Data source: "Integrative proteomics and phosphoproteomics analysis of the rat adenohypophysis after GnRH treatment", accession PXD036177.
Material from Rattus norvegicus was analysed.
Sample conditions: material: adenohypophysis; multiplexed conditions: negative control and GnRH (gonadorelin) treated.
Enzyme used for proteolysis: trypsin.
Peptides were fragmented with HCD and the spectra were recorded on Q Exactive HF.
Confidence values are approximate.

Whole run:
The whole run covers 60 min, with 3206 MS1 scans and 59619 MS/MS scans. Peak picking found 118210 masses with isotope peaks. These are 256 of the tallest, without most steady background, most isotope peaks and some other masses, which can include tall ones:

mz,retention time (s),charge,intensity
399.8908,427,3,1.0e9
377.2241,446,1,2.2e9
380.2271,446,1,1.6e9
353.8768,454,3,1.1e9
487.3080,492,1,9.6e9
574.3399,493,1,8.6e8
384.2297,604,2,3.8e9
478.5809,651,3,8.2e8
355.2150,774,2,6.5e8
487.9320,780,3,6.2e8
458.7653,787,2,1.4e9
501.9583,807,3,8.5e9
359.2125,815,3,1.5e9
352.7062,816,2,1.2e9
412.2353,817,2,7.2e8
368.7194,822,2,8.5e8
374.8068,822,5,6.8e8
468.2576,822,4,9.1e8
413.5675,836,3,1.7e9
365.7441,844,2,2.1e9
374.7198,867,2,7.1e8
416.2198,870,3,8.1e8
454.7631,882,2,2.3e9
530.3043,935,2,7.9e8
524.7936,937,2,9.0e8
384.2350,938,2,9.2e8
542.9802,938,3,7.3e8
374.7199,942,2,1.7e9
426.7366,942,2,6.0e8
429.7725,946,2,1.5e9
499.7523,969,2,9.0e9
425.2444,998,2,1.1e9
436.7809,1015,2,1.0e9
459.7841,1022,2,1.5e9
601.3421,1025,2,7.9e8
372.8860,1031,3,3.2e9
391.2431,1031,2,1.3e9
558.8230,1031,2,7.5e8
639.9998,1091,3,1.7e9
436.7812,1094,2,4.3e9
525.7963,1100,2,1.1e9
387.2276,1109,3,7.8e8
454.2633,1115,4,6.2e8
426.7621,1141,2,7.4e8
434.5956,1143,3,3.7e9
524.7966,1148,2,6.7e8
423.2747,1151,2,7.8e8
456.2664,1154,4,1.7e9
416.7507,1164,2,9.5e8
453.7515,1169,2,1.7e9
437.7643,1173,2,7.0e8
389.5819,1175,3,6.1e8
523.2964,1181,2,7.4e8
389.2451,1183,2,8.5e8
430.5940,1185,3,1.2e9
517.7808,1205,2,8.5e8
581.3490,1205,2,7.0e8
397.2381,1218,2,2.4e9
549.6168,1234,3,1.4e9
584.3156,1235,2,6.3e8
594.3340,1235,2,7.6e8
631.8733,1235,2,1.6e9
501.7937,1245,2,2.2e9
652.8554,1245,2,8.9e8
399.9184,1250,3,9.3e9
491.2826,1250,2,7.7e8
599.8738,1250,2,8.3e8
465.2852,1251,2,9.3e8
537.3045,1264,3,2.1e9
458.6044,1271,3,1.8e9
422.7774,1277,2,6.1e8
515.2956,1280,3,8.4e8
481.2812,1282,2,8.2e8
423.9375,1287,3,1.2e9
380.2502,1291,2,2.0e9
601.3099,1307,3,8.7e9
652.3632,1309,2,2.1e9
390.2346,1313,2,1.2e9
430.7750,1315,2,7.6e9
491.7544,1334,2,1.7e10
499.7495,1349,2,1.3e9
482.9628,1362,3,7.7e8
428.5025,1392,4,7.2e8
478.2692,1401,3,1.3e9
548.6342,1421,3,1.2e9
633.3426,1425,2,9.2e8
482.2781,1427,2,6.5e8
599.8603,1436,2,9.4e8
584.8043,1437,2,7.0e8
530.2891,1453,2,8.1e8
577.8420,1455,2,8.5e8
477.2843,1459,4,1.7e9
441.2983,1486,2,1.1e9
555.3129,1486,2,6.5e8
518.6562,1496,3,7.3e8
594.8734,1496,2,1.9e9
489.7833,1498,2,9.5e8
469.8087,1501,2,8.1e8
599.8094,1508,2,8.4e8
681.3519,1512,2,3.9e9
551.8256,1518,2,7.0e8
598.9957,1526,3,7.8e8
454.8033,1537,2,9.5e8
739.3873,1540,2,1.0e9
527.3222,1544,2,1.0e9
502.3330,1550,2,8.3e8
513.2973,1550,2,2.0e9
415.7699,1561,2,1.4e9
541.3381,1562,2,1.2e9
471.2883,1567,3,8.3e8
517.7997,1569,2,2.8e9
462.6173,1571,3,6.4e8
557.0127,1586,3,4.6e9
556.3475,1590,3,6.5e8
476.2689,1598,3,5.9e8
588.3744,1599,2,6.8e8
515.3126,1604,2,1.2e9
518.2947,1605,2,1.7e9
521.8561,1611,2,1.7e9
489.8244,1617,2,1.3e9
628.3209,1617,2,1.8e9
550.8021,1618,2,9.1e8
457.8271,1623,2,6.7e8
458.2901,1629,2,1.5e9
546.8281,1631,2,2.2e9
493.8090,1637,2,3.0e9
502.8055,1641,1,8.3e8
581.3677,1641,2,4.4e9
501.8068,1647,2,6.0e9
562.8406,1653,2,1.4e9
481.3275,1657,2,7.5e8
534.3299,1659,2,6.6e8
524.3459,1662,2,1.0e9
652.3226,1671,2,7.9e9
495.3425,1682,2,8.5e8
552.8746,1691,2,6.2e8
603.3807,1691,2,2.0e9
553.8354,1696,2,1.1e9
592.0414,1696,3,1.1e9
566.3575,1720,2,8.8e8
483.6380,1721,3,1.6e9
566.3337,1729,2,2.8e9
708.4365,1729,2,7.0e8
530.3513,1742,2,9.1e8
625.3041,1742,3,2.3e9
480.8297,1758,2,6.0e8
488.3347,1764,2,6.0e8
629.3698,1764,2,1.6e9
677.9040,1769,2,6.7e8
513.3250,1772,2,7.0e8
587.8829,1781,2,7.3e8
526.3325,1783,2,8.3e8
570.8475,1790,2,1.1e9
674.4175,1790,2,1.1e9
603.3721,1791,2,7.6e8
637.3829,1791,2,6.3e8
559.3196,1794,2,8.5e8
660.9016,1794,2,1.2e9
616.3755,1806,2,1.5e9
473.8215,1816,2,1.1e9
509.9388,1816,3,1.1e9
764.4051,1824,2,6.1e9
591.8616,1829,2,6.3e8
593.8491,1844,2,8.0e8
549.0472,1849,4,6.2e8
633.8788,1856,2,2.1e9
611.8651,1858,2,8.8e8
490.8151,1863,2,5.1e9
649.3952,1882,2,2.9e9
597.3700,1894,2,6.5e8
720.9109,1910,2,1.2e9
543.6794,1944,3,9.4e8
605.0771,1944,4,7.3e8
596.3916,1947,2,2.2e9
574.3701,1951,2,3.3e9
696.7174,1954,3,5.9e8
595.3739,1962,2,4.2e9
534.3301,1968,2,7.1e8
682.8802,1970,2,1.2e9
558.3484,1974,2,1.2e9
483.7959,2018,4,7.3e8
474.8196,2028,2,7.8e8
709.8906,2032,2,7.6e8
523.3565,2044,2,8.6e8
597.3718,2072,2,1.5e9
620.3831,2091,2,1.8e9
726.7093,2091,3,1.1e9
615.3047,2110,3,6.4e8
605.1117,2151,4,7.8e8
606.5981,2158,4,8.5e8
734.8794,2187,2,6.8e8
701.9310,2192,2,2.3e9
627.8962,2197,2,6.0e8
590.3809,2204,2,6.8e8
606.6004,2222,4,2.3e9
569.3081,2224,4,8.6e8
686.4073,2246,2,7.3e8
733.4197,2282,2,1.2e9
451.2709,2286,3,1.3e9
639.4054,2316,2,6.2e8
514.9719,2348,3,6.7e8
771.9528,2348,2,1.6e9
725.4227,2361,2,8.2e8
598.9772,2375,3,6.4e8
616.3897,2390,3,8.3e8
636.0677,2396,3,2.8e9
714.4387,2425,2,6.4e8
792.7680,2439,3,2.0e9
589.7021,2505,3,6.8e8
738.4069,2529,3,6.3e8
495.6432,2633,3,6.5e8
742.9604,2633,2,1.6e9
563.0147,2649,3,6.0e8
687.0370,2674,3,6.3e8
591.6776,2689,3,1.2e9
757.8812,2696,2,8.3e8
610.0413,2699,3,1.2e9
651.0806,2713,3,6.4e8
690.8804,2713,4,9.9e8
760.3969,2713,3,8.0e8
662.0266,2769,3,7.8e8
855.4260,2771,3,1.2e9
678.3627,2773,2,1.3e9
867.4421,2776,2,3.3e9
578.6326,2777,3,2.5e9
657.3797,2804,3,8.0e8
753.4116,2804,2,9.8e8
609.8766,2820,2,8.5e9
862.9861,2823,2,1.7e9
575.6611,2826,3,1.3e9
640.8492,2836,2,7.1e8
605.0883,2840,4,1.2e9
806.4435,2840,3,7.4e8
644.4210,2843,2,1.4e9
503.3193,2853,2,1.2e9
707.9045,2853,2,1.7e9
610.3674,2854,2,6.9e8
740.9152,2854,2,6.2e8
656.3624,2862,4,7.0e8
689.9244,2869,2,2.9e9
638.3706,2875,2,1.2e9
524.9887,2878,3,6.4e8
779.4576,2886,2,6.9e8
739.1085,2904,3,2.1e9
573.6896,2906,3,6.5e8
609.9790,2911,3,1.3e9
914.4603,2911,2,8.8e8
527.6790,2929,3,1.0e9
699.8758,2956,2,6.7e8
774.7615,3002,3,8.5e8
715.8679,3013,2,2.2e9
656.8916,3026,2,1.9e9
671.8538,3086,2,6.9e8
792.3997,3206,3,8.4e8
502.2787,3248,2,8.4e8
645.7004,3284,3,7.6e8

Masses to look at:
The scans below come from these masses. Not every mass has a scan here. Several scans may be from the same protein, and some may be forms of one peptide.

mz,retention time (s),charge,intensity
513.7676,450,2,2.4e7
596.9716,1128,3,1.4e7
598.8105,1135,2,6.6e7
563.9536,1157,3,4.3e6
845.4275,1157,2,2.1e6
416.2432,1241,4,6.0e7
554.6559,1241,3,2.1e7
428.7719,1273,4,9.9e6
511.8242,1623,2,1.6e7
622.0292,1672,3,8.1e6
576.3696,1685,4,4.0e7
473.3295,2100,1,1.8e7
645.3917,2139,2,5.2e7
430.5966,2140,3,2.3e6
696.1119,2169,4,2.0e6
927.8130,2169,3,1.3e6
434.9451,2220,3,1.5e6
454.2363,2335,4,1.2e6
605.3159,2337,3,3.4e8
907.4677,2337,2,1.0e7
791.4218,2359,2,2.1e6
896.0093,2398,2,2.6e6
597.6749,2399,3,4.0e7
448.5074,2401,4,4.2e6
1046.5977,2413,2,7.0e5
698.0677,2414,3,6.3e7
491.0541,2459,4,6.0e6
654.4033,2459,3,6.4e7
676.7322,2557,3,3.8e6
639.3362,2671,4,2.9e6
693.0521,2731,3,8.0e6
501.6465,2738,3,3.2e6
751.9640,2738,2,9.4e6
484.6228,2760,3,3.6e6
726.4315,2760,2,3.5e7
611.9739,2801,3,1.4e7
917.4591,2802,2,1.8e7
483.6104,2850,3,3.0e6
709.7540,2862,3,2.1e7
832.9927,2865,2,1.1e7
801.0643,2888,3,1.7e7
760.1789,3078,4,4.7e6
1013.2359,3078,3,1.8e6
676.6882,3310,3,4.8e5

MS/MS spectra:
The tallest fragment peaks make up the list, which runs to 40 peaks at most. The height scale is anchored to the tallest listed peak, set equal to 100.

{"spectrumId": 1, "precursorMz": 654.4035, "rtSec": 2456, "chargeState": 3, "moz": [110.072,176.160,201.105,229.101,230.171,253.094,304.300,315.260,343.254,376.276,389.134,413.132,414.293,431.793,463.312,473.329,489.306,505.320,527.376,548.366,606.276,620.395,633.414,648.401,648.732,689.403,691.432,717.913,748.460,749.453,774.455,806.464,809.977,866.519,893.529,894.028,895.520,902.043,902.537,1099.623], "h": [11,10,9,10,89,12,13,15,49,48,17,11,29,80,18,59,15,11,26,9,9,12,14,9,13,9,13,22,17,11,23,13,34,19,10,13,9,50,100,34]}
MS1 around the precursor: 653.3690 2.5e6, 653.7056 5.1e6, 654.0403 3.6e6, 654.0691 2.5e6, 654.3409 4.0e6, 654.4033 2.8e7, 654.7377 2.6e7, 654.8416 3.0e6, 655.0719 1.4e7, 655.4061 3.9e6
Best candidate: [TMT6plex]-LALGGLTEDK[TMT6plex]EK[TMT6plex]
Probability correct: 99%
Explained peaks:
230.171  whole tag
431.793  y3++
343.254  b1+
376.276  y1+
809.977  y11++
1099.623  b9+
414.293  b2+
527.376  b3+
774.455  y10++
717.913  y9++
315.260  a1+
489.306  y4++
648.732  precursor-NH3+++
505.320  y2+
648.401  precursor-H2O+++
689.403  y8++

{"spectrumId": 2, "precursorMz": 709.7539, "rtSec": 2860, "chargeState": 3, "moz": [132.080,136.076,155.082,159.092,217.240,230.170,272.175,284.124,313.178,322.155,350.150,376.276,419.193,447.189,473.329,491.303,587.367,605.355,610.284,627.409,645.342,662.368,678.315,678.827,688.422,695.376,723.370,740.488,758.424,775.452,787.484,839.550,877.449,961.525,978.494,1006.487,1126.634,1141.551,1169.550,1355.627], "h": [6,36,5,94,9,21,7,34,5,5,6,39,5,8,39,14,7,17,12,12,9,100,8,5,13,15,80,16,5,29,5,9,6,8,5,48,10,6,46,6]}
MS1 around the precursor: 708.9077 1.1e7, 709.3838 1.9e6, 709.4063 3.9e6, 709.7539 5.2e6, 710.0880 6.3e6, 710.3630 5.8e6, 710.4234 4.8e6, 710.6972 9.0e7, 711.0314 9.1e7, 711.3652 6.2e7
Best candidate: [TMT6plex]-VGIQIVGDDLTVTNPK[TMT6plex]
Probability correct: 99%
Explained peaks:
473.329  y2+
376.276  y1+
230.170  whole tag
740.488  b5+
688.422  y4+
627.409  b4+
1126.634  b9+
839.550  b6+
587.367  y3+
787.484  y5+

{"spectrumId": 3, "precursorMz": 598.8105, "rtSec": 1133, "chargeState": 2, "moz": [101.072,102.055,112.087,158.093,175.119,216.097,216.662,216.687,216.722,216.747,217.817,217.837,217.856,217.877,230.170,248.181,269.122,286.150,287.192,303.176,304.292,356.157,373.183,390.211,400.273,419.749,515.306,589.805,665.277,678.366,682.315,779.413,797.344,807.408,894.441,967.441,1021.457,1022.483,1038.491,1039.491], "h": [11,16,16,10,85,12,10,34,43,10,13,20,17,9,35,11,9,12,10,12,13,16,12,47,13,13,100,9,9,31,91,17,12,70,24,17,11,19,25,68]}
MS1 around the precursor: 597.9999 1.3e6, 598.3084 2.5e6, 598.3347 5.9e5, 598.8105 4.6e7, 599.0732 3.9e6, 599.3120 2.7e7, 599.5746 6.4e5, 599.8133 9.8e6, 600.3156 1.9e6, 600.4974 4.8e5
Best candidate: [TMT6plex]-GLDYESQR
Probability correct: 99%
Explained peaks:
515.306  b3+
682.315  y5+
175.119  y1+
807.408  b5+
390.211  y3+
230.170  whole tag
678.366  b4+
894.441  b6+
779.413  a5+
112.087  Imm-R-NH3
102.055  Imm-E
400.273  b2+
797.344  y6+
216.097  internal SQ
373.183  y3-NH3+
303.176  y2+
286.150  y2-NH3+
101.072  Imm-Q
158.093  y1-NH3+
287.192  b1+
589.805  precursor-H2O++

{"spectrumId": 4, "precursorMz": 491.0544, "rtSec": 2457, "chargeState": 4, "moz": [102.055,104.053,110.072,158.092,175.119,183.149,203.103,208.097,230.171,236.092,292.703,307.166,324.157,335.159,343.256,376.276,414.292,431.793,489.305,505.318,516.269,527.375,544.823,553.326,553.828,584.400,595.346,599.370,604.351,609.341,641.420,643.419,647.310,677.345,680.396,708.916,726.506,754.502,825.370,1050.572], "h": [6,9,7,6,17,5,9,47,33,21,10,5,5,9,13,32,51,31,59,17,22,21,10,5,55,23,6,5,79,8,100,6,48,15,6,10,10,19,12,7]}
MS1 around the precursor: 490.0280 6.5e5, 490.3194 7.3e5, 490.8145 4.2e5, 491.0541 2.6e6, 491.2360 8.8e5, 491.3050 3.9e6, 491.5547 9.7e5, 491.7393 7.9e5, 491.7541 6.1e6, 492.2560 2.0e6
The same neutral mass as scan 1, in a different charge state and at about the same time. Recurring here: that scan's b1+, b2+, b3+, y1+, y2+, y3++ and y4++.
Best candidate: [TMT6plex]-LALGGLTEDK[TMT6plex]EK[TMT6plex]
Probability correct: 99%
Explained peaks:
641.420  b5+
604.351  y6++
489.305  y4++
553.828  y5++
414.292  b2+
230.171  whole tag
376.276  y1+
431.793  y3++
584.400  b4+
527.375  b3+
754.502  b6+
505.318  y2+
343.256  b1+
726.506  a6+
544.823  y5-H2O++
708.916  y9-H2O++
102.055  Imm-E
680.396  y8-H2O++
595.346  y6-H2O++

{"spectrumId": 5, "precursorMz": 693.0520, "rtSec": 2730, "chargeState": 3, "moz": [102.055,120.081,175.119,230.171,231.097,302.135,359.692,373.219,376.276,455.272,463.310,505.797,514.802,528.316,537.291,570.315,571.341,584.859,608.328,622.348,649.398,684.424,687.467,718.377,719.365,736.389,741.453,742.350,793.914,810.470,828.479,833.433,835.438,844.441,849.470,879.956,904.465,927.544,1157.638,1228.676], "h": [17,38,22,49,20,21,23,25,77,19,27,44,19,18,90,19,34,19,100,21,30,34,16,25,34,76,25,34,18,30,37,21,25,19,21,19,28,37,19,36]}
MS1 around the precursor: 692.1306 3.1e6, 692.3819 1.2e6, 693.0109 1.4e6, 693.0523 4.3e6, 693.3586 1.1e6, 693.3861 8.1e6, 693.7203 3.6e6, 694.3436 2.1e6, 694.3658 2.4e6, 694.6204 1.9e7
Best candidate: no confident match

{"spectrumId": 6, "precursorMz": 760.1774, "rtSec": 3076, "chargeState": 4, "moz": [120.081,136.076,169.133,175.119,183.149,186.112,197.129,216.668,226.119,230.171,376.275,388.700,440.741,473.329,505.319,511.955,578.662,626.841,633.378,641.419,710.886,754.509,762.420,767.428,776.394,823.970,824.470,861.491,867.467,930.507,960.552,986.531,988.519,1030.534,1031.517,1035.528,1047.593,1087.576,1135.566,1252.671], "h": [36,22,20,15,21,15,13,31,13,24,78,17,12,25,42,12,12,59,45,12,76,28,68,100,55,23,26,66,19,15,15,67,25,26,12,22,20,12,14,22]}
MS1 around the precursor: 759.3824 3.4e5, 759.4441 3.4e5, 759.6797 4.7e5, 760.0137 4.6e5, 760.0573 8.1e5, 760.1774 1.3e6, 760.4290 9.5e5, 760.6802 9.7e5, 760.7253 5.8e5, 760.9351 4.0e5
Best candidate: [TMT6plex]-AVDHIN[Deamidated]STIAPALISSGLSVVEQEK[TMT6plex]
Probability correct: 90%
Explained peaks:
767.428  b13++
376.275  y1+
710.886  b12++
762.420  y4+
861.491  y5+
626.841  b10++
633.378  y3+
505.319  y2+
824.470  b14++ M+1
230.171  whole tag
823.970  b14++
1252.671  b10+
1047.593  y7+
960.552  y6+
930.507  b17-H2O++
440.741  b6++

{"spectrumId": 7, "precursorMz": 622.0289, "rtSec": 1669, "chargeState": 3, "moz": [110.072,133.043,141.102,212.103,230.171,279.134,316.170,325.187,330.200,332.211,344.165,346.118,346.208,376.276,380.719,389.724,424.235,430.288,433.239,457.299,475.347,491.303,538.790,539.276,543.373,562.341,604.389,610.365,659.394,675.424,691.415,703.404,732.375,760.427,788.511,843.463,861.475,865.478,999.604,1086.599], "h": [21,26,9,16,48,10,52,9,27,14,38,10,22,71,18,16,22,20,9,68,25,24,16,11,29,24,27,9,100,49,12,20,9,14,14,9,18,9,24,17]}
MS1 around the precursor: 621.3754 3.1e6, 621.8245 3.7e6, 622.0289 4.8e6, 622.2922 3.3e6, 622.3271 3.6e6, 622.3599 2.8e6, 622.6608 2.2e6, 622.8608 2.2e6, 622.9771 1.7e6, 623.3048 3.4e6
Best candidate: [TMT6plex]-GAVPHSSPNLAEVK[TMT6plex]
Probability correct: 99%
Explained peaks:
376.276  y1+
457.299  b3+
675.424  y4+
230.171  whole tag
604.389  y3+
475.347  y2+
999.604  y7+
491.303  y7-H2O++
424.235  b7-H2O++
346.208  b5++
110.072  Imm-H
380.719  b6-H2O++
212.103  internal PN
389.724  b6++
538.790  b9++
760.427  b6-H2O+
788.511  y5+
691.415  b5+
433.239  b7++
325.187  internal PNL
865.478  b7+
Probable co-eluting peptide: [TMT6plex]-TVLC[Carbamidomethyl]GTC[Carbamidomethyl]GQPADK[TMT6plex], 3+, precursor 622.33. Ions: b2+ 430.288, b3+ 543.373, y3+ 562.341, y4+ 659.394, b4+ 703.404, b6+ 861.475

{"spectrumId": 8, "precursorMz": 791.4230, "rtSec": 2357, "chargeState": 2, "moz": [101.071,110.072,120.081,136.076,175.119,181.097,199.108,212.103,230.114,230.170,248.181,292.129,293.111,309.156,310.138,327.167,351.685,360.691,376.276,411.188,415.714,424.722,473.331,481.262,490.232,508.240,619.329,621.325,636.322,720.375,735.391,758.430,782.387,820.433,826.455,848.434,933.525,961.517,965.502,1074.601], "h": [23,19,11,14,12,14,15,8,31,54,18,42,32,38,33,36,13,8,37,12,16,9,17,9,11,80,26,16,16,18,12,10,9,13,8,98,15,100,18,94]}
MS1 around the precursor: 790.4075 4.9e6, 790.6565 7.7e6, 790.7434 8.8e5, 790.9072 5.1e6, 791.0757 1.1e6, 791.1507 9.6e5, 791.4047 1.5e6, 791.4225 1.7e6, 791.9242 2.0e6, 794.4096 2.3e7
Best candidate: [TMT6plex]-SSSQTQILPTQY
Probability correct: 99%
Explained peaks:
961.517  b7+
848.434  b6+
1074.601  b8+
508.240  y4+
230.170  whole tag
292.129  y2-H2O+
309.156  internal PTQ-H2O
327.167  internal PTQ
310.138  y2+
293.111  y2-NH3+
230.114  internal QT
619.329  b4+
101.071  Imm-Q
720.375  b5+
621.325  y5+
199.108  internal PT
933.525  a7+
136.076  Imm-Y
181.097  internal PT-H2O
820.433  a6+
411.188  y3+
490.232  y4-H2O+
212.103  internal QT-H2O

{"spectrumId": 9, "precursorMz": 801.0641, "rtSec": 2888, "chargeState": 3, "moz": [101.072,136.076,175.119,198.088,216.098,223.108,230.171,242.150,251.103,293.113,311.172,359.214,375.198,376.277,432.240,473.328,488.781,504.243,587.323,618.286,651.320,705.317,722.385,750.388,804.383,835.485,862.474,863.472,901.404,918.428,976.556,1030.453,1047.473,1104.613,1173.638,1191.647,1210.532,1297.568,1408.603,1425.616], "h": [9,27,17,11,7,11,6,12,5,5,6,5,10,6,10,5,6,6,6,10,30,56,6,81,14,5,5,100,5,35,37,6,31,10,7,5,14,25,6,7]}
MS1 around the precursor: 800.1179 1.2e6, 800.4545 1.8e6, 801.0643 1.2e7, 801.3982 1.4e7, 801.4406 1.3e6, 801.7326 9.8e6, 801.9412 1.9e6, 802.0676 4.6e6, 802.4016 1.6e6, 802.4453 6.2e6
Best candidate: [TMT6plex]-EYEVLLQSYENVSNEAER
Probability correct: 99%
Explained peaks:
863.472  b5+
750.388  b4+
705.317  y6+
976.556  b6+
918.428  y8+
1047.473  y9+
651.320  b3+
136.076  Imm-Y
1297.568  y11+
175.119  y1+
804.383  y7+
1210.532  y10+
242.150  internal LQ
198.088  internal QS-H2O
223.108  internal SY-CO
618.286  y5+
1104.613  b7+
375.198  y3+
101.072  Imm-Q
1173.638  b8-H2O+
1425.616  y12+
216.098  internal QS
230.171  whole tag
1408.603  y12-NH3+
1030.453  y9-NH3+
504.243  y4+
1191.647  b8+
251.103  internal SY
901.404  y8-NH3+
359.214  b1+
293.113  internal YE

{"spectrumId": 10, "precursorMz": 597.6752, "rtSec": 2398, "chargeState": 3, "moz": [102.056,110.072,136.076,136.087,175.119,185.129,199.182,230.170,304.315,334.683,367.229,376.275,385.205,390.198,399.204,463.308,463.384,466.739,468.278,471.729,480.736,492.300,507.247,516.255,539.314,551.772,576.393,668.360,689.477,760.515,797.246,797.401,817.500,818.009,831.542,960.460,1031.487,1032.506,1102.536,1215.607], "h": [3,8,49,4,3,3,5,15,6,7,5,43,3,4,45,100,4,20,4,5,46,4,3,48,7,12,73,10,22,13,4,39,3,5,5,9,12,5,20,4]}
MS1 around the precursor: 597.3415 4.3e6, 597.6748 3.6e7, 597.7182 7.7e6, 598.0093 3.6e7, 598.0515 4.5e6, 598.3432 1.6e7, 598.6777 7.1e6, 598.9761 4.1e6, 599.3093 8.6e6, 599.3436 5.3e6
Best candidate: [TMT6plex]-HTAEEYAALLSK[TMT6plex]
Probability correct: 99%
Explained peaks:
463.308  y2+
576.393  y3+
136.076  Imm-Y
516.255  b7++
480.736  b6++
399.204  b5++
376.275  y1+
797.401  b5+
689.477  y4+
1102.536  b8+
230.170  whole tag
760.515  y5+
551.772  b8++
668.360  b4+
960.460  b6+
110.072  Imm-H
334.683  b4++
539.314  b3+
367.229  b1+
471.729  b6-H2O++
390.198  b5-H2O++
468.278  b2+
507.247  b7-H2O++
102.056  Imm-E
185.129  internal AL

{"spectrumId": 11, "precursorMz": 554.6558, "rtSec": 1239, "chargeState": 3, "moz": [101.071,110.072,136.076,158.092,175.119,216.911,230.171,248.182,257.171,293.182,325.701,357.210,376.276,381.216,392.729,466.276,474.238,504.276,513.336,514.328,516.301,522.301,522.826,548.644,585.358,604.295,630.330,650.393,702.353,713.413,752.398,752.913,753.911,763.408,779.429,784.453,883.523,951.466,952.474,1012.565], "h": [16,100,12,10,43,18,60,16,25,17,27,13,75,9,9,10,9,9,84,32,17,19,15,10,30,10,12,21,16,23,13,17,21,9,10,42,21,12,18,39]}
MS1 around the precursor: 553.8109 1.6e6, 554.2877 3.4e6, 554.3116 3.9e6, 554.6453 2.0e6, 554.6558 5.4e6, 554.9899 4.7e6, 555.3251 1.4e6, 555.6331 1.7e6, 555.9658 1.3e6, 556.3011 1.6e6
Best candidate: [TMT6plex]-GNLAQAVEHHK[TMT6plex]
Probability correct: 99%
Explained peaks:
110.072  Imm-H
513.336  y2+
376.276  y1+
230.171  whole tag
784.453  b6+
1012.565  b8+
585.358  b4+
325.701  y3++
257.171  y2++
713.413  b5+
650.393  y3+
883.523  b7+
101.071  Imm-Q
779.429  y4+
466.276  y6-H2O++
381.216  y4-H2O++

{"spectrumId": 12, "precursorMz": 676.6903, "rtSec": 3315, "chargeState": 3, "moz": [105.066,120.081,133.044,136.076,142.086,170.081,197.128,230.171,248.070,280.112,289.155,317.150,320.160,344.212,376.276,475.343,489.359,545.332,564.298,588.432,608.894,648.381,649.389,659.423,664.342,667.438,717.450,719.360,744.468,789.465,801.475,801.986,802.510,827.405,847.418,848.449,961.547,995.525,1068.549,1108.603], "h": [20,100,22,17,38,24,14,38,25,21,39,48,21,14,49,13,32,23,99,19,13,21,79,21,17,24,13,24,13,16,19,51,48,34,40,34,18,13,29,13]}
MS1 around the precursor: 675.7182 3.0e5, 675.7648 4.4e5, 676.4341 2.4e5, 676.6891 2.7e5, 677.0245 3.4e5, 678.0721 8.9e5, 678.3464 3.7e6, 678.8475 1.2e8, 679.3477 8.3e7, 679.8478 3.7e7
Best candidate: [TMT6plex]-CITGDQLGALYQDFVR
Probability correct: 75%
Explained peaks:
120.081  Imm-F
847.418  b6+
230.171  whole tag
827.405  y6+
1068.549  y9+
719.360  b5+
664.342  y5+
136.076  Imm-Y

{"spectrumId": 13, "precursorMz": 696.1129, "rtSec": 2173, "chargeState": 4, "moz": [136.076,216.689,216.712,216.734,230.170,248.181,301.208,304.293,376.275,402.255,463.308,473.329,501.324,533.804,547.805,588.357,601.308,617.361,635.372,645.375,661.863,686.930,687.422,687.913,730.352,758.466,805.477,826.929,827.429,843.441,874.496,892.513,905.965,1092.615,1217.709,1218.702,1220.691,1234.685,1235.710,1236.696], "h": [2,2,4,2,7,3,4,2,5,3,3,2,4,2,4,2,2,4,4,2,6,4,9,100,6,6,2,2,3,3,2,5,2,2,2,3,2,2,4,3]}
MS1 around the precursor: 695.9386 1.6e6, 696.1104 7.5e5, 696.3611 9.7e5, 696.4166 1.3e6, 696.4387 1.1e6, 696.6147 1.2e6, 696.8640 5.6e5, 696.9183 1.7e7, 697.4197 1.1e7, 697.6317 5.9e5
Best candidate: [TMT6plex]-NEQELQSAC[Carbamidomethyl]DALK[TMT6plex]EEN[Deamidated]SK[TMT6plex]
Probability correct: 75%
Explained peaks:
230.170  whole tag
730.352  b4+
376.275  y1+
463.308  y2+
843.441  b5+
827.429  y10++ M+1
826.929  y10++
645.375  y7-NH3++
905.965  y12++
601.308  b3+

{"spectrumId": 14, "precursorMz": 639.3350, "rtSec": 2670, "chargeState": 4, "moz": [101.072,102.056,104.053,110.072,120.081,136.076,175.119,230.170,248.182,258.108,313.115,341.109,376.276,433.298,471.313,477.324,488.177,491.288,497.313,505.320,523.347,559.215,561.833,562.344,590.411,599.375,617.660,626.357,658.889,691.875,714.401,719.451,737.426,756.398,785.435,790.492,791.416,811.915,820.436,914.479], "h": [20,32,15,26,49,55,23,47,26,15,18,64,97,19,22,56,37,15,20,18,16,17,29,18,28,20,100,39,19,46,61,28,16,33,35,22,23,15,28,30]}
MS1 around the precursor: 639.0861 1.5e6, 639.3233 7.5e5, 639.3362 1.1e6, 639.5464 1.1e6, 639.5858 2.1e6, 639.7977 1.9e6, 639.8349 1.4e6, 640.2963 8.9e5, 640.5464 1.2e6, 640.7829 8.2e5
Best candidate: [TMT6plex]-QLQDAEQEMEEMK[TMT6plex]EK[TMT6plex] with an M+1 precursor
Probability correct: 98%
Explained peaks:
376.276  y1+
714.401  b4+
230.170  whole tag
691.875  y7++
626.357  y6++
785.435  b5+
756.398  y8++
102.056  Imm-E
914.479  b6+
561.833  y5++
820.436  y9++
471.313  b2+
101.072  Imm-Q
599.375  b3+
497.313  y4++
505.320  y2+
811.915  y9-NH3++
104.053  Imm-M

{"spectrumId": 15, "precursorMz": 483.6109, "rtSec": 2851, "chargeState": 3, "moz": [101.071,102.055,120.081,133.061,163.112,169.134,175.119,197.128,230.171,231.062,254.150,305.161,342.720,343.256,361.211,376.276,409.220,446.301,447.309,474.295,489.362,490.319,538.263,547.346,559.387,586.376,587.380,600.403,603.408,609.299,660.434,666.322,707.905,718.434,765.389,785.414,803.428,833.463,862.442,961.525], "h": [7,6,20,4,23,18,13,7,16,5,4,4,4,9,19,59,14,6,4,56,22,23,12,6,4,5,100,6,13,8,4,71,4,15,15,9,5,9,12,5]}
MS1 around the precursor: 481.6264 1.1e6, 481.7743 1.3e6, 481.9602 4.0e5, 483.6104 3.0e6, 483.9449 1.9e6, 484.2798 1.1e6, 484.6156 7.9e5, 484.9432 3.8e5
Best candidate: [TMT6plex]-MILPVGAESFR
Probability correct: 99%
Explained peaks:
587.380  b3+
666.322  y6+
474.295  b2+
120.081  Imm-F
361.211  b1+
169.134  internal PV-CO
230.171  whole tag
765.389  y7+
409.220  y3+
175.119  y1+
538.263  y4+
862.442  y8+
609.299  y5+
197.128  internal PV
446.301  a2+
102.055  Imm-E
254.150  internal PVG
305.161  y2-NH3+
559.387  a3+

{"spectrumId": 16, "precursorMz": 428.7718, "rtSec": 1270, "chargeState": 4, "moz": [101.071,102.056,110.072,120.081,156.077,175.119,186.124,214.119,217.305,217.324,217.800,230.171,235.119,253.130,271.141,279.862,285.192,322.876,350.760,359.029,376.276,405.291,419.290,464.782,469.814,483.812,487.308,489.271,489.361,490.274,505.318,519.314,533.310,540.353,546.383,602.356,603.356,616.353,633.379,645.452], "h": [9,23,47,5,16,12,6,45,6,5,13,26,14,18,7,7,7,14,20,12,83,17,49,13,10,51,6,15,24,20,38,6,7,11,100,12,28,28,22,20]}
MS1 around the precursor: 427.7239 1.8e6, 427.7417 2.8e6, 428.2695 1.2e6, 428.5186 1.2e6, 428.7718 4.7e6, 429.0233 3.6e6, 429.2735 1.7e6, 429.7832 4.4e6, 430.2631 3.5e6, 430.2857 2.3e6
Best candidate: [TMT6plex]-IK[TMT6plex]HELQEK[TMT6plex]
Probability correct: 80%
Explained peaks:
376.276  y1+
483.812  b4++
419.290  b3++
110.072  Imm-H
505.318  y2+
616.353  y3-NH3+
230.171  whole tag
102.056  Imm-E
633.379  y3+
350.760  b2++
322.876  b4+++
540.353  b5++
101.071  Imm-Q
279.862  b3+++
487.308  y2-H2O+

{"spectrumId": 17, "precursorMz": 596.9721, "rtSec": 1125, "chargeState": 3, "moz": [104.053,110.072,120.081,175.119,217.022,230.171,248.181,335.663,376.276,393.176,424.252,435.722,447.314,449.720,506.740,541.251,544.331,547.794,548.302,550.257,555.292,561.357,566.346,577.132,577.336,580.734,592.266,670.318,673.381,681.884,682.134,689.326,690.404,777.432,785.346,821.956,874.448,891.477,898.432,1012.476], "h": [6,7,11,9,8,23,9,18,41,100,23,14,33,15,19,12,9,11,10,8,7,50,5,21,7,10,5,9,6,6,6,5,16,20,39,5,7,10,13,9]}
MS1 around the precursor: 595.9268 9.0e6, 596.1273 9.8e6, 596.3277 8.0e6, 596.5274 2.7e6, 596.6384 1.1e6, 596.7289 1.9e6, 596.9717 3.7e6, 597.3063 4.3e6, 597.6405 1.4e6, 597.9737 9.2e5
Best candidate: [TMT6plex]-GHMDDLNSENAK[TMT6plex]
Probability correct: 99%
Explained peaks:
393.176  b5++
561.357  y3+
376.276  y1+
785.346  b5+
447.314  y2+
424.252  b2+
230.171  whole tag
777.432  y5+
506.740  b7++
335.663  b4++
690.404  y4+
449.720  b6++
898.432  b6+
541.251  b8-H2O++
891.477  y6+
670.318  b4+
544.331  y3-NH3+
1012.476  b7+
550.257  b8++
555.292  b3+
110.072  Imm-H
874.448  y6-NH3+
104.053  Imm-M

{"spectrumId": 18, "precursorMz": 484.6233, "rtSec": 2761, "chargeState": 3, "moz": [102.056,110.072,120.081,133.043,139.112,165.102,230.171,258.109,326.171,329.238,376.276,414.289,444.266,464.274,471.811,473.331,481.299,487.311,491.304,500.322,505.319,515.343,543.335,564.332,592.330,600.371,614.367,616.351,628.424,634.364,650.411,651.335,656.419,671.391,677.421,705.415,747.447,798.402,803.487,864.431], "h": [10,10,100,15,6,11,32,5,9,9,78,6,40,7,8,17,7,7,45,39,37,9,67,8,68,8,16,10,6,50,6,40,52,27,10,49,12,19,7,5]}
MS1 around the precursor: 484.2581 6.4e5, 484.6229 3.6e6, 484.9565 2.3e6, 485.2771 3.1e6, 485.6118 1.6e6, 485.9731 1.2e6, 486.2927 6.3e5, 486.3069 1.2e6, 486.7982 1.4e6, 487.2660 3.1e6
Best candidate: [TMT6plex]-FSQLLEEK[TMT6plex]
Probability correct: 99%
Explained peaks:
120.081  Imm-F
376.276  y1+
592.330  b3+
634.364  y3+
705.415  b4+
505.319  y2+
230.171  whole tag
747.447  y4+
616.351  y3-H2O+
677.421  a4+
102.056  Imm-E
564.332  a3+
464.274  b2+
487.311  y2-H2O+

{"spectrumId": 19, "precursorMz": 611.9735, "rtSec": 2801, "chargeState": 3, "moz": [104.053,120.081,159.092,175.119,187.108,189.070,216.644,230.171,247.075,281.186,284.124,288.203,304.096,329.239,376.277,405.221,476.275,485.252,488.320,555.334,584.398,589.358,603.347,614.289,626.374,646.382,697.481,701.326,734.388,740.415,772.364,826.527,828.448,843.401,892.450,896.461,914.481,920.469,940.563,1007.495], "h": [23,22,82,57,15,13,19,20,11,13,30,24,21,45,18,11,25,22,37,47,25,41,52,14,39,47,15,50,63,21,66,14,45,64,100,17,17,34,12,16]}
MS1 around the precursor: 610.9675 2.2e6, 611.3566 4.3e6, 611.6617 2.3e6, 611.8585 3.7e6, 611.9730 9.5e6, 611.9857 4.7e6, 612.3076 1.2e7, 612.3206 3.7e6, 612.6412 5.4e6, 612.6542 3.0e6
Best candidate: [TMT6plex]-M[Oxidation]VIGMDVAASEFYR
Probability correct: 98%
Explained peaks:
892.450  b6+
772.364  y6+
843.401  y7+
175.119  y1+
701.326  y5+
646.382  b4+
828.448  b6-CH4SO+
589.358  b3+
476.275  b2+
104.053  Imm-M
485.252  y3+
120.081  Imm-F
304.096  internal GMD
230.171  whole tag
614.289  y4+
189.070  internal GM
247.075  internal MD
Probable co-eluting peptide: [TMT6plex]-VPEANSSWMDTVIR, 3+, precursor 611.99. Ions: y2+ 288.203, y4+ 488.320, b3+ 555.334, y5+ 603.347, b4+ 626.374, y6+ 734.388, b5+ 740.415, b7+ 914.481, y7+ 920.469, y8+ 1007.495

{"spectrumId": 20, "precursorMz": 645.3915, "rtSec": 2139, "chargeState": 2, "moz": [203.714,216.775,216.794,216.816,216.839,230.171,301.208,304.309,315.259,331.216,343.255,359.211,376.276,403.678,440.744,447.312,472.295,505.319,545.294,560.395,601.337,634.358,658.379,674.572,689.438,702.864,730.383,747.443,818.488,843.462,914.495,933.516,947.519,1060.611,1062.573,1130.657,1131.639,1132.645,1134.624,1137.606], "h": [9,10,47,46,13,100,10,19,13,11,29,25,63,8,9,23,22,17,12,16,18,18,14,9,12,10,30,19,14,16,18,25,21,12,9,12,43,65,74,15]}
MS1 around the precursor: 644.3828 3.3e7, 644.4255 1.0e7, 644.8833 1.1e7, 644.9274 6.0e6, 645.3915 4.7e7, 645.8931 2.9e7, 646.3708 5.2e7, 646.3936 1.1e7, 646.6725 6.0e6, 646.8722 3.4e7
Best candidate: [TMT6plex]-LEEEIAK[TMT6plex]
Probability correct: 50%
Alternative assignments: [TMT6plex]-LEEELAK[TMT6plex] (confidence 50%)
I/L variants: identical fragment masses.
Explained peaks, taking the likeliest candidate:
230.171  whole tag
376.276  y1+
730.383  b4+
343.255  b1+
447.312  y2+
472.295  b2+
947.519  y6+
914.495  b6+
601.337  b3+
843.462  b5+
560.395  y3+
818.488  y5+
315.259  a1+
689.438  y4+

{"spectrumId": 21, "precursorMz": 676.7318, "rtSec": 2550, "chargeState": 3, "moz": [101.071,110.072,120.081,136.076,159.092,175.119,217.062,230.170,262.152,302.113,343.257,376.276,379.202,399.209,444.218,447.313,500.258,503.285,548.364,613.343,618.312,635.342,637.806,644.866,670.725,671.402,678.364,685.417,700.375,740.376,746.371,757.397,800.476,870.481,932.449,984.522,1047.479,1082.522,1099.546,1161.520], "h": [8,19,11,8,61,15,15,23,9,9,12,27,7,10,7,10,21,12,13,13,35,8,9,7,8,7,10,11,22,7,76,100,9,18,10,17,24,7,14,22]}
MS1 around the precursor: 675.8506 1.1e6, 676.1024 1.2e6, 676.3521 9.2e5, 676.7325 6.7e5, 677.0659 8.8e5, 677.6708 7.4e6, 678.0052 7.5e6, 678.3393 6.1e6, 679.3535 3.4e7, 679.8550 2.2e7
Best candidate: [TMT6plex]-TQVLELETSLHTAK[TMT6plex]
Probability correct: 90%
Explained peaks:
376.276  y1+
230.170  whole tag
110.072  Imm-H
548.364  y3+
685.417  y4+
447.313  y2+
800.476  b5+
101.071  Imm-Q
670.725  precursor-H2O+++
Probable co-eluting peptide: [TMT6plex]-IC[Carbamidomethyl]DQWDNLGSLTHSR, 3+, precursor 677.67. Ions: y1+ 175.119, y2+ 262.152, y3+ 399.209, y4+ 500.258, b2+ 503.285, y5+ 613.343, b3+ 618.312, y6+ 700.375, b4+ 746.371, y7+ 757.397, y8+ 870.481, b5+ 932.449, y9+ 984.522, b6+ 1047.479, y10+ 1099.546, b7+ 1161.520

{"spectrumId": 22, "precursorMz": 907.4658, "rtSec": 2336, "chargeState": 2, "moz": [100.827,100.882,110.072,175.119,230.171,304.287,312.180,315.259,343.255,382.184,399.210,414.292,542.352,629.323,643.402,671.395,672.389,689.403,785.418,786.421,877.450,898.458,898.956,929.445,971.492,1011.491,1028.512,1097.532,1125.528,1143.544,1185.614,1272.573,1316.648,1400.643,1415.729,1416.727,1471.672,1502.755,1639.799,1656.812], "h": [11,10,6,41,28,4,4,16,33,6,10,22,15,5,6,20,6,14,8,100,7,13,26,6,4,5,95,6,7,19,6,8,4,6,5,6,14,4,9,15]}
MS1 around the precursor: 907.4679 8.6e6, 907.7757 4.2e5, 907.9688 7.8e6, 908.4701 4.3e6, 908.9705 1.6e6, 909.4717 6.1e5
Best candidate: [TMT6plex]-LAQEN[Deamidated]GWGVMVSHR
Probability correct: 99%
Explained peaks:
786.421  b5+
1028.512  y9+
175.119  y1+
343.255  b1+
230.171  whole tag
898.956  precursor-NH3++
414.292  b2+
671.395  b4+
1143.544  y10+
315.259  a1+
542.352  b3+
1471.672  y13+
898.458  precursor-H2O++
399.210  y3+
1639.799  b13+
785.418  y7+
1272.573  y11+
1125.528  y10-H2O+
1185.614  b9+
110.072  Imm-H
643.402  a4+
1400.643  y12+
382.184  y3-NH3+
1416.727  b11+ M+1
1415.729  b11+
629.323  y5+
312.180  y2+
971.492  y8+
1316.648  b10+
1502.755  b12+

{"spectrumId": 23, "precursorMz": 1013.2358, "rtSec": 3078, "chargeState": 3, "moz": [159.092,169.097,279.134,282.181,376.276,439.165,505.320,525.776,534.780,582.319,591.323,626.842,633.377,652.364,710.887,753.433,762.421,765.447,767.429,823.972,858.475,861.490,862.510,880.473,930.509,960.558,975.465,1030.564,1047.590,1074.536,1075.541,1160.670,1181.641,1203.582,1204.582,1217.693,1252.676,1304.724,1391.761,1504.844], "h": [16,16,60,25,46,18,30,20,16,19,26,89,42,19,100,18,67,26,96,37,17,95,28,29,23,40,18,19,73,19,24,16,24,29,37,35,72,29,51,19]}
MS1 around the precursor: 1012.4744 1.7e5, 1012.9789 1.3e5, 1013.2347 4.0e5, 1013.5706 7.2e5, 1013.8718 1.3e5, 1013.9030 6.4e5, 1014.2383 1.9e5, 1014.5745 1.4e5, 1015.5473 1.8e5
The same neutral mass as scan 6, in a different charge state and at about the same time. The peaks in common include scan 6's b14++, y1+, y2+, y3+, y4+, y5+, y6+ and y7+.
Best candidate: [TMT6plex]-AVDHIN[Deamidated]STIAPALISSGLSVVEQEK[TMT6plex]
Probability correct: 99%
Explained peaks:
710.887  b12++
767.429  b13++
861.490  y5+
626.842  b10++
1047.590  y7+
1252.676  b10+
762.421  y4+
1391.761  y11+
376.276  y1+
633.377  y3+
960.558  y6+
823.972  b14++
1217.693  y9+
505.320  y2+
880.473  b6+
1304.724  y10+
591.323  b9++
765.447  b5+
282.181  internal IAP
1181.641  b9+
930.509  b17-H2O++
525.776  b8-H2O++
1504.844  y12+
1030.564  y7-NH3+
582.319  b9-H2O++
652.364  b4+
858.475  b15-H2O++
169.097  internal AP
1160.670  y8+
534.780  b8++

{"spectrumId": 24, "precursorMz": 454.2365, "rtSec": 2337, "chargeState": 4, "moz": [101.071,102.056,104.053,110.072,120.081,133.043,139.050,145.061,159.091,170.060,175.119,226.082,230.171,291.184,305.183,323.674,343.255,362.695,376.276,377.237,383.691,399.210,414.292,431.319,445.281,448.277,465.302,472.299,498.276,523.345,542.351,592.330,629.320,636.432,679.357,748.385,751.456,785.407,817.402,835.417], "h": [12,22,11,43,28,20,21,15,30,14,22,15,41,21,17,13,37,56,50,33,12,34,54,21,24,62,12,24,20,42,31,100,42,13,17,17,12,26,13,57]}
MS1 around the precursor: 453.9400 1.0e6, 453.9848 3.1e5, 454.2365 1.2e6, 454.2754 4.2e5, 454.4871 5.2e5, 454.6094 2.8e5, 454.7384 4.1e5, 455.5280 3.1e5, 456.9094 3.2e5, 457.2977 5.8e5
Same neutral mass as scan 22, at another charge and at about the same time. The peaks in common include scan 22's b1+, b2+, b3+, y1+, y3+, y5+ and y7+.
Best candidate: [TMT6plex]-LAQEN[Deamidated]GWGVMVSHR
Probability correct: 90%
Explained peaks:
414.292  b2+
110.072  Imm-H
629.320  y5+
230.171  whole tag
343.255  b1+
399.210  y3+
542.351  b3+
159.091  Imm-W
785.407  y7+
102.056  Imm-E
175.119  y1+
498.276  y4+
101.071  Imm-Q
104.053  Imm-M

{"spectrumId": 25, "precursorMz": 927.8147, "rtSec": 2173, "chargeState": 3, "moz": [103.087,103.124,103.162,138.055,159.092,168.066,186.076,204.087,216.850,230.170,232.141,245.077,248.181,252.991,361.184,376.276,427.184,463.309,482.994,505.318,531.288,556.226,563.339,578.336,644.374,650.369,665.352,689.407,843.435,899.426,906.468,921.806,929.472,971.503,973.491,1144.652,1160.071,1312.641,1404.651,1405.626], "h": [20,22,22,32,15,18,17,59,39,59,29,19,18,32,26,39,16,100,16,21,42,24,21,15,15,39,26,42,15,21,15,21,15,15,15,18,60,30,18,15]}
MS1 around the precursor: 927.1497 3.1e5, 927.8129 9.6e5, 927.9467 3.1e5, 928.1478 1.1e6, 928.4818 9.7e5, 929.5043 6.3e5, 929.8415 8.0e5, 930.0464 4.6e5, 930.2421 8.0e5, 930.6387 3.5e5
Best candidate: [TMT6plex]-NEQELQSAC[Carbamidomethyl]DALK[TMT6plex]EEN[Deamidated]SK[TMT6plex]
Probability correct: 85%
Explained peaks:
463.309  y2+
1160.071  b16++
230.170  whole tag
689.407  y8++
376.276  y1+
921.806  precursor-H2O+++
1404.651  b10+
578.336  y3+
843.435  b5+
971.503  b6+

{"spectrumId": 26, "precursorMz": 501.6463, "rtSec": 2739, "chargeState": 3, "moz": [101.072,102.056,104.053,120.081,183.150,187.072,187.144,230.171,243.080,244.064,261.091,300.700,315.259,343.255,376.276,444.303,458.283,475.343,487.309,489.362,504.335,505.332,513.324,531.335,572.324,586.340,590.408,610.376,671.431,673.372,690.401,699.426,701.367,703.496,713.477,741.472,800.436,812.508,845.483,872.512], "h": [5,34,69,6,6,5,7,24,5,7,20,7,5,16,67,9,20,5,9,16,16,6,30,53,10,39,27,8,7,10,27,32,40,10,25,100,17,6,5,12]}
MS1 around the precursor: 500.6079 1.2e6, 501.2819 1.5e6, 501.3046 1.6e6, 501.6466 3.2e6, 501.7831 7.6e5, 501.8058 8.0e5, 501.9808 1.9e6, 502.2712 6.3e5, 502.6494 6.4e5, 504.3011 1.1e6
Best candidate: [TMT6plex]-DLNEVITIK[TMT6plex]
Probability correct: 95%
Explained peaks:
376.276  y1+
701.367  b4+
102.056  Imm-E
590.408  y3+
230.171  whole tag
458.283  b2+
800.436  b5+
489.362  y2+
703.496  y4+
673.372  a4+
572.324  b3+
Probable co-eluting peptide: [TMT6plex]-LDQLLGEQK[TMT6plex], 3+, precursor 501.31. Ions: y2+ 504.335, b3+ 586.340, y4+ 690.401, b4+ 699.426, b5+ 812.508

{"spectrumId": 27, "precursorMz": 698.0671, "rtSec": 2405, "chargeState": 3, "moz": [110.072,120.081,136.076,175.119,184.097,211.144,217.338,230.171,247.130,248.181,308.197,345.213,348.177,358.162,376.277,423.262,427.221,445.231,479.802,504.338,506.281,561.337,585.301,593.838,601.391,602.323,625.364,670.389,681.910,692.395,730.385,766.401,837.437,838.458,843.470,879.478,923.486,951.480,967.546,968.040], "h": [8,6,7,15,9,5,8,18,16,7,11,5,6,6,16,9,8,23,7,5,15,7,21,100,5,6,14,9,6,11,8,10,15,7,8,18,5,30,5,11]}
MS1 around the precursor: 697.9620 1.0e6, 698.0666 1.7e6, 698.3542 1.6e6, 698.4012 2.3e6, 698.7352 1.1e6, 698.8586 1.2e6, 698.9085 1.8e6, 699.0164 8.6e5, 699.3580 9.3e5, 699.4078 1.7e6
Best candidate: [TMT6plex]-K[TMT6plex]EELYQLQGQLER
Probability correct: 99%
Explained peaks:
585.301  y5-NH3+
230.171  whole tag
175.119  y1+
625.364  b6++
692.395  precursor-NH3+++
423.262  b3++
843.470  y7+
730.385  y6+
561.337  b5++
136.076  Imm-Y
479.802  b4++
681.910  b7++
602.323  y5+

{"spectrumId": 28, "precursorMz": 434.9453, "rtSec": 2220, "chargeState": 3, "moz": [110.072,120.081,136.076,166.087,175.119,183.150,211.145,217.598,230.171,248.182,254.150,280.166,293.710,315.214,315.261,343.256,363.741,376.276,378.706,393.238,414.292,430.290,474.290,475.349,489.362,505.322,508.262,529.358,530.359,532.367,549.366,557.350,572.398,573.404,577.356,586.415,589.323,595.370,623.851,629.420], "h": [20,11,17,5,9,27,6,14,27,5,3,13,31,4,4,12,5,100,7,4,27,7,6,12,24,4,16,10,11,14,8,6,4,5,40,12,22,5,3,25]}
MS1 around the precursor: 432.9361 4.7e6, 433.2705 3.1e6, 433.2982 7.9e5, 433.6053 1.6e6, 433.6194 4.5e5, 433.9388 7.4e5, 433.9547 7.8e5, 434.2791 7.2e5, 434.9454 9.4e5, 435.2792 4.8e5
Best candidate: [TMT6plex]-IAYPPGVK[TMT6plex]
Probability correct: 99%
Explained peaks:
376.276  y1+
577.356  b3+
230.171  whole tag
414.292  b2+
629.420  y4+
136.076  Imm-Y
532.367  y3+
475.349  y2+
343.256  b1+
549.366  a3+
363.741  y5++
315.214  y4++
315.261  a1+
254.150  internal PGV

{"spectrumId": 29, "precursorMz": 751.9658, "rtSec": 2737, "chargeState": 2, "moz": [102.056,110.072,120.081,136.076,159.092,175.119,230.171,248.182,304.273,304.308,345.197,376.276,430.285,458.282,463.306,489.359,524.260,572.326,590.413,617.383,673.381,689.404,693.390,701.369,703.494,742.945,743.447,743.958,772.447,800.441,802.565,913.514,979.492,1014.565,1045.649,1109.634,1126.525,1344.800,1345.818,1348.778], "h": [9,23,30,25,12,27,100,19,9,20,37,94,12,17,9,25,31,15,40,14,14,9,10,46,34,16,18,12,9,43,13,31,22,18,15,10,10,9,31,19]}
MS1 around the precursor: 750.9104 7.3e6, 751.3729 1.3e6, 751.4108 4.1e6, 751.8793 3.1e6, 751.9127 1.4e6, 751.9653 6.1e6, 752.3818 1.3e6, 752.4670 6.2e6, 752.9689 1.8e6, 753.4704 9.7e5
The same neutral mass as scan 26, at another charge and at about the same time. Recurring here: that scan's b2+, b3+, b4+, b5+, y1+, y2+, y3+ and y4+.
Best candidate: [TMT6plex]-DLNEVITIK[TMT6plex]
Probability correct: 99%
Explained peaks:
230.171  whole tag
376.276  y1+
701.369  b4+
800.441  b5+
590.413  y3+
345.197  b1+
703.494  y4+
913.514  b6+
489.359  y2+
743.447  precursor-NH3++
1014.565  b7+
458.282  b2+
742.945  precursor-H2O++
572.326  b3+
1045.649  y7+
802.565  y5+
430.285  a2+
1109.634  b8-H2O+
102.056  Imm-E
772.447  a5+

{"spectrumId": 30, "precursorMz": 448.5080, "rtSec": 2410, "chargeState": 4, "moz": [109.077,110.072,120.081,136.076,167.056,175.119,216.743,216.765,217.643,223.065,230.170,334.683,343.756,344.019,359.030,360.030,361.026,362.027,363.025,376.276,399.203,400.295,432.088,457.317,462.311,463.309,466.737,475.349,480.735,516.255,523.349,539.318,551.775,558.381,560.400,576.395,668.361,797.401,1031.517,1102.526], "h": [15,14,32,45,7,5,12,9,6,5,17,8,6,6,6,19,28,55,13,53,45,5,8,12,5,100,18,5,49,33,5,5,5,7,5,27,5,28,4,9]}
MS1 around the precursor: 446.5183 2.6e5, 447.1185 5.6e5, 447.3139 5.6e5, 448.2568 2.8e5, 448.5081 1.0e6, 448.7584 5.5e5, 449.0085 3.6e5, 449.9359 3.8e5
The same neutral mass as scan 10, in a different charge state and at about the same time. The peaks in common include scan 10's b5+, b5++, b6++, b7++, b8++, y1+, y2+ and y3+.
Best candidate: [TMT6plex]-HTAEEYAALLSK[TMT6plex]
Probability correct: 99%
Explained peaks:
463.309  y2+
376.276  y1+
480.735  b6++
399.203  b5++
136.076  Imm-Y
516.255  b7++
797.401  b5+
576.395  y3+
230.170  whole tag
110.072  Imm-H
334.683  b4++
558.381  y3-H2O+
551.775  b8++
668.361  b4+
539.318  b3+

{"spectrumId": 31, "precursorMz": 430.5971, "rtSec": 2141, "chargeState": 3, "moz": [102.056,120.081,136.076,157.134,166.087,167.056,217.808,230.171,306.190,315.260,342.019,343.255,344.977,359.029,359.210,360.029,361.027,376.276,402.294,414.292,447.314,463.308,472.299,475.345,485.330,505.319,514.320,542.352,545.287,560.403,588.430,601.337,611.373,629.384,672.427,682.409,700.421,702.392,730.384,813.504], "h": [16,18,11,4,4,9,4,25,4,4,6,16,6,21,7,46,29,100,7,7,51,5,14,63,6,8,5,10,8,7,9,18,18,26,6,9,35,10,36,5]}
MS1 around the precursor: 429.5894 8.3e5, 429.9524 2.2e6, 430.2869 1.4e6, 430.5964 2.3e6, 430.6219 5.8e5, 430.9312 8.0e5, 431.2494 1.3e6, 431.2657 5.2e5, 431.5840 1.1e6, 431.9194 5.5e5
Best candidate: [TMT6plex]-LEEEIAK[TMT6plex]
Probability correct: 50%
Alternative assignments: [TMT6plex]-LEEELAK[TMT6plex] (confidence 50%)
I/L variants: identical fragment masses.
Explained peaks, taking the likeliest candidate:
376.276  y1+
447.314  y2+
730.384  b4+
230.171  whole tag
601.337  b3+
343.255  b1+
102.056  Imm-E
472.299  b2+
702.392  a4+
560.403  y3+
315.260  a1+

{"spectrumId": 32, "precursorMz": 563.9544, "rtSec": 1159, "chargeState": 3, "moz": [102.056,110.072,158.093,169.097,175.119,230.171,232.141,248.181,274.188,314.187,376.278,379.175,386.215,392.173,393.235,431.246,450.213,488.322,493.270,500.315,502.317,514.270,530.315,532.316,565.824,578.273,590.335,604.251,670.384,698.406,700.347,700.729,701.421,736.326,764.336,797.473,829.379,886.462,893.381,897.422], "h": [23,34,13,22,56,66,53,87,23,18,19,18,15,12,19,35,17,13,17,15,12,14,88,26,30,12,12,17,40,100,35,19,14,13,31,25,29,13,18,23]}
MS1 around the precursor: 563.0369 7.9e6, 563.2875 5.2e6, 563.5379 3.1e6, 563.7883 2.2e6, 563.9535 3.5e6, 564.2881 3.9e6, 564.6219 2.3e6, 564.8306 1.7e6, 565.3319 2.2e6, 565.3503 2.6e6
Best candidate: [TMT6plex]-NSVPAVEGEQAGM[Oxidation]R
Probability correct: 99%
Explained peaks:
698.406  b5+
530.315  b3+
230.171  whole tag
175.119  y1+
431.246  b2+
764.336  y7+
829.379  y8-CH4SO+
797.473  b6+
102.056  Imm-E
379.175  y3+
893.381  y8+
450.213  y4+
386.215  y4-CH4SO+
158.093  y1-NH3+
502.317  a3+
578.273  y5+

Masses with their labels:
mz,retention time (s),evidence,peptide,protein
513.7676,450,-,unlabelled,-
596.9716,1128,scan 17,[TMT6plex]-GHMDDLNSENAK[TMT6plex],Golgb1
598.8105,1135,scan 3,[TMT6plex]-GLDYESQR,Golgb1
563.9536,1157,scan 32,[TMT6plex]-NSVPAVEGEQAGM[Oxidation]R,Golgb1
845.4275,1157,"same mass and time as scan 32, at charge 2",[TMT6plex]-NSVPAVEGEQAGM[Oxidation]R,Golgb1
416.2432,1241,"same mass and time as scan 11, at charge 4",[TMT6plex]-GNLAQAVEHHK[TMT6plex],Golgb1
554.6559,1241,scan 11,[TMT6plex]-GNLAQAVEHHK[TMT6plex],Golgb1
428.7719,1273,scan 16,[TMT6plex]-IK[TMT6plex]HELQEK[TMT6plex] (uncertain),"Golgb1, if the peptide is right"
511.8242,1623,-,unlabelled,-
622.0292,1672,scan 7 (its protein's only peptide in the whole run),[TMT6plex]-GAVPHSSPNLAEVK[TMT6plex],Hdac6 (rests on one peptide)
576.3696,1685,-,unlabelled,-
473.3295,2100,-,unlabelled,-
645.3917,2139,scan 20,[TMT6plex]-LEEEIAK[TMT6plex] (I or L uncertain),Golgb1
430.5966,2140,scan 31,[TMT6plex]-LEEEIAK[TMT6plex] (I or L uncertain),Golgb1
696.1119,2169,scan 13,[TMT6plex]-NEQELQSAC[Carbamidomethyl]DALK[TMT6plex]EEN[Deamidated]SK[TMT6plex] (uncertain),"Golgb1, if the peptide is right"
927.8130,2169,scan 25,[TMT6plex]-NEQELQSAC[Carbamidomethyl]DALK[TMT6plex]EEN[Deamidated]SK[TMT6plex],Golgb1
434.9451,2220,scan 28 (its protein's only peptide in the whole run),[TMT6plex]-IAYPPGVK[TMT6plex],Pds5a (rests on one peptide)
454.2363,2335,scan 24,[TMT6plex]-LAQEN[Deamidated]GWGVMVSHR,Eno2
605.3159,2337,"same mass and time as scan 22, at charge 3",[TMT6plex]-LAQEN[Deamidated]GWGVMVSHR,Eno2
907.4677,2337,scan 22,[TMT6plex]-LAQEN[Deamidated]GWGVMVSHR,Eno2
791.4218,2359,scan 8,[TMT6plex]-SSSQTQILPTQY,Golgb1
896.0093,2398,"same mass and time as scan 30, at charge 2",[TMT6plex]-HTAEEYAALLSK[TMT6plex],Nmral1
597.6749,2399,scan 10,[TMT6plex]-HTAEEYAALLSK[TMT6plex],Nmral1
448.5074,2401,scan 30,[TMT6plex]-HTAEEYAALLSK[TMT6plex],Nmral1
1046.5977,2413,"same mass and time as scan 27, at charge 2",[TMT6plex]-K[TMT6plex]EELYQLQGQLER,Golgb1
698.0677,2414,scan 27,[TMT6plex]-K[TMT6plex]EELYQLQGQLER,Golgb1
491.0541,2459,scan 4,[TMT6plex]-LALGGLTEDK[TMT6plex]EK[TMT6plex],Golgb1
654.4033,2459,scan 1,[TMT6plex]-LALGGLTEDK[TMT6plex]EK[TMT6plex],Golgb1
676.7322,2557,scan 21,[TMT6plex]-TQVLELETSLHTAK[TMT6plex],Golgb1
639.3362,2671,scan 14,[TMT6plex]-QLQDAEQEMEEMK[TMT6plex]EK[TMT6plex] with an M+1 precursor,Golgb1
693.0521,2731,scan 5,unlabelled,-
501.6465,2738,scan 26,[TMT6plex]-DLNEVITIK[TMT6plex],Golgb1
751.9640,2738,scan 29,[TMT6plex]-DLNEVITIK[TMT6plex],Golgb1
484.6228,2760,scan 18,[TMT6plex]-FSQLLEEK[TMT6plex],Golgb1
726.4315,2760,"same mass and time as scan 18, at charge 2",[TMT6plex]-FSQLLEEK[TMT6plex],Golgb1
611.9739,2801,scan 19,[TMT6plex]-M[Oxidation]VIGMDVAASEFYR,Eno2
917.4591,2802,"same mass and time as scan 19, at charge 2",[TMT6plex]-M[Oxidation]VIGMDVAASEFYR,Eno2
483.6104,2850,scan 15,[TMT6plex]-MILPVGAESFR,Eno2
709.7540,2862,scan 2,[TMT6plex]-VGIQIVGDDLTVTNPK[TMT6plex],Eno2
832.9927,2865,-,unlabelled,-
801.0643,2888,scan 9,[TMT6plex]-EYEVLLQSYENVSNEAER,Golgb1
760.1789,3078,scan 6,[TMT6plex]-AVDHIN[Deamidated]STIAPALISSGLSVVEQEK[TMT6plex],Eno2
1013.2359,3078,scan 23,[TMT6plex]-AVDHIN[Deamidated]STIAPALISSGLSVVEQEK[TMT6plex],Eno2
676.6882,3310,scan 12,[TMT6plex]-CITGDQLGALYQDFVR (uncertain),"Eno2, if the peptide is right"

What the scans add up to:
- Scans 1, 3, 4, 8, 9, 11, 14, 17, 18, 20, 21, 25, 26, 27, 29, 31 and 32: 14 peptides of Golgin B1 (Golgb1, G3V6A8). These scans cover residues 338-350, 386-403, 622-635, 683-696, 773-780, 1003-1009, 1552-1563, 1592-1609, 1641-1655, 2038-2048, 2494-2505, 2516-2524, 2962-2973 and 3023-3030 of its 3228 residues. Scans 13 and 16 may belong here too.
- Scans 2, 6, 15, 19, 22, 23 and 24: 5 peptides of Gamma-enolase (Eno2, P07323). These scans cover residues 65-89, 169-179, 240-253, 311-326 and 359-372 of its 434 residues. Scan 12 may belong here too.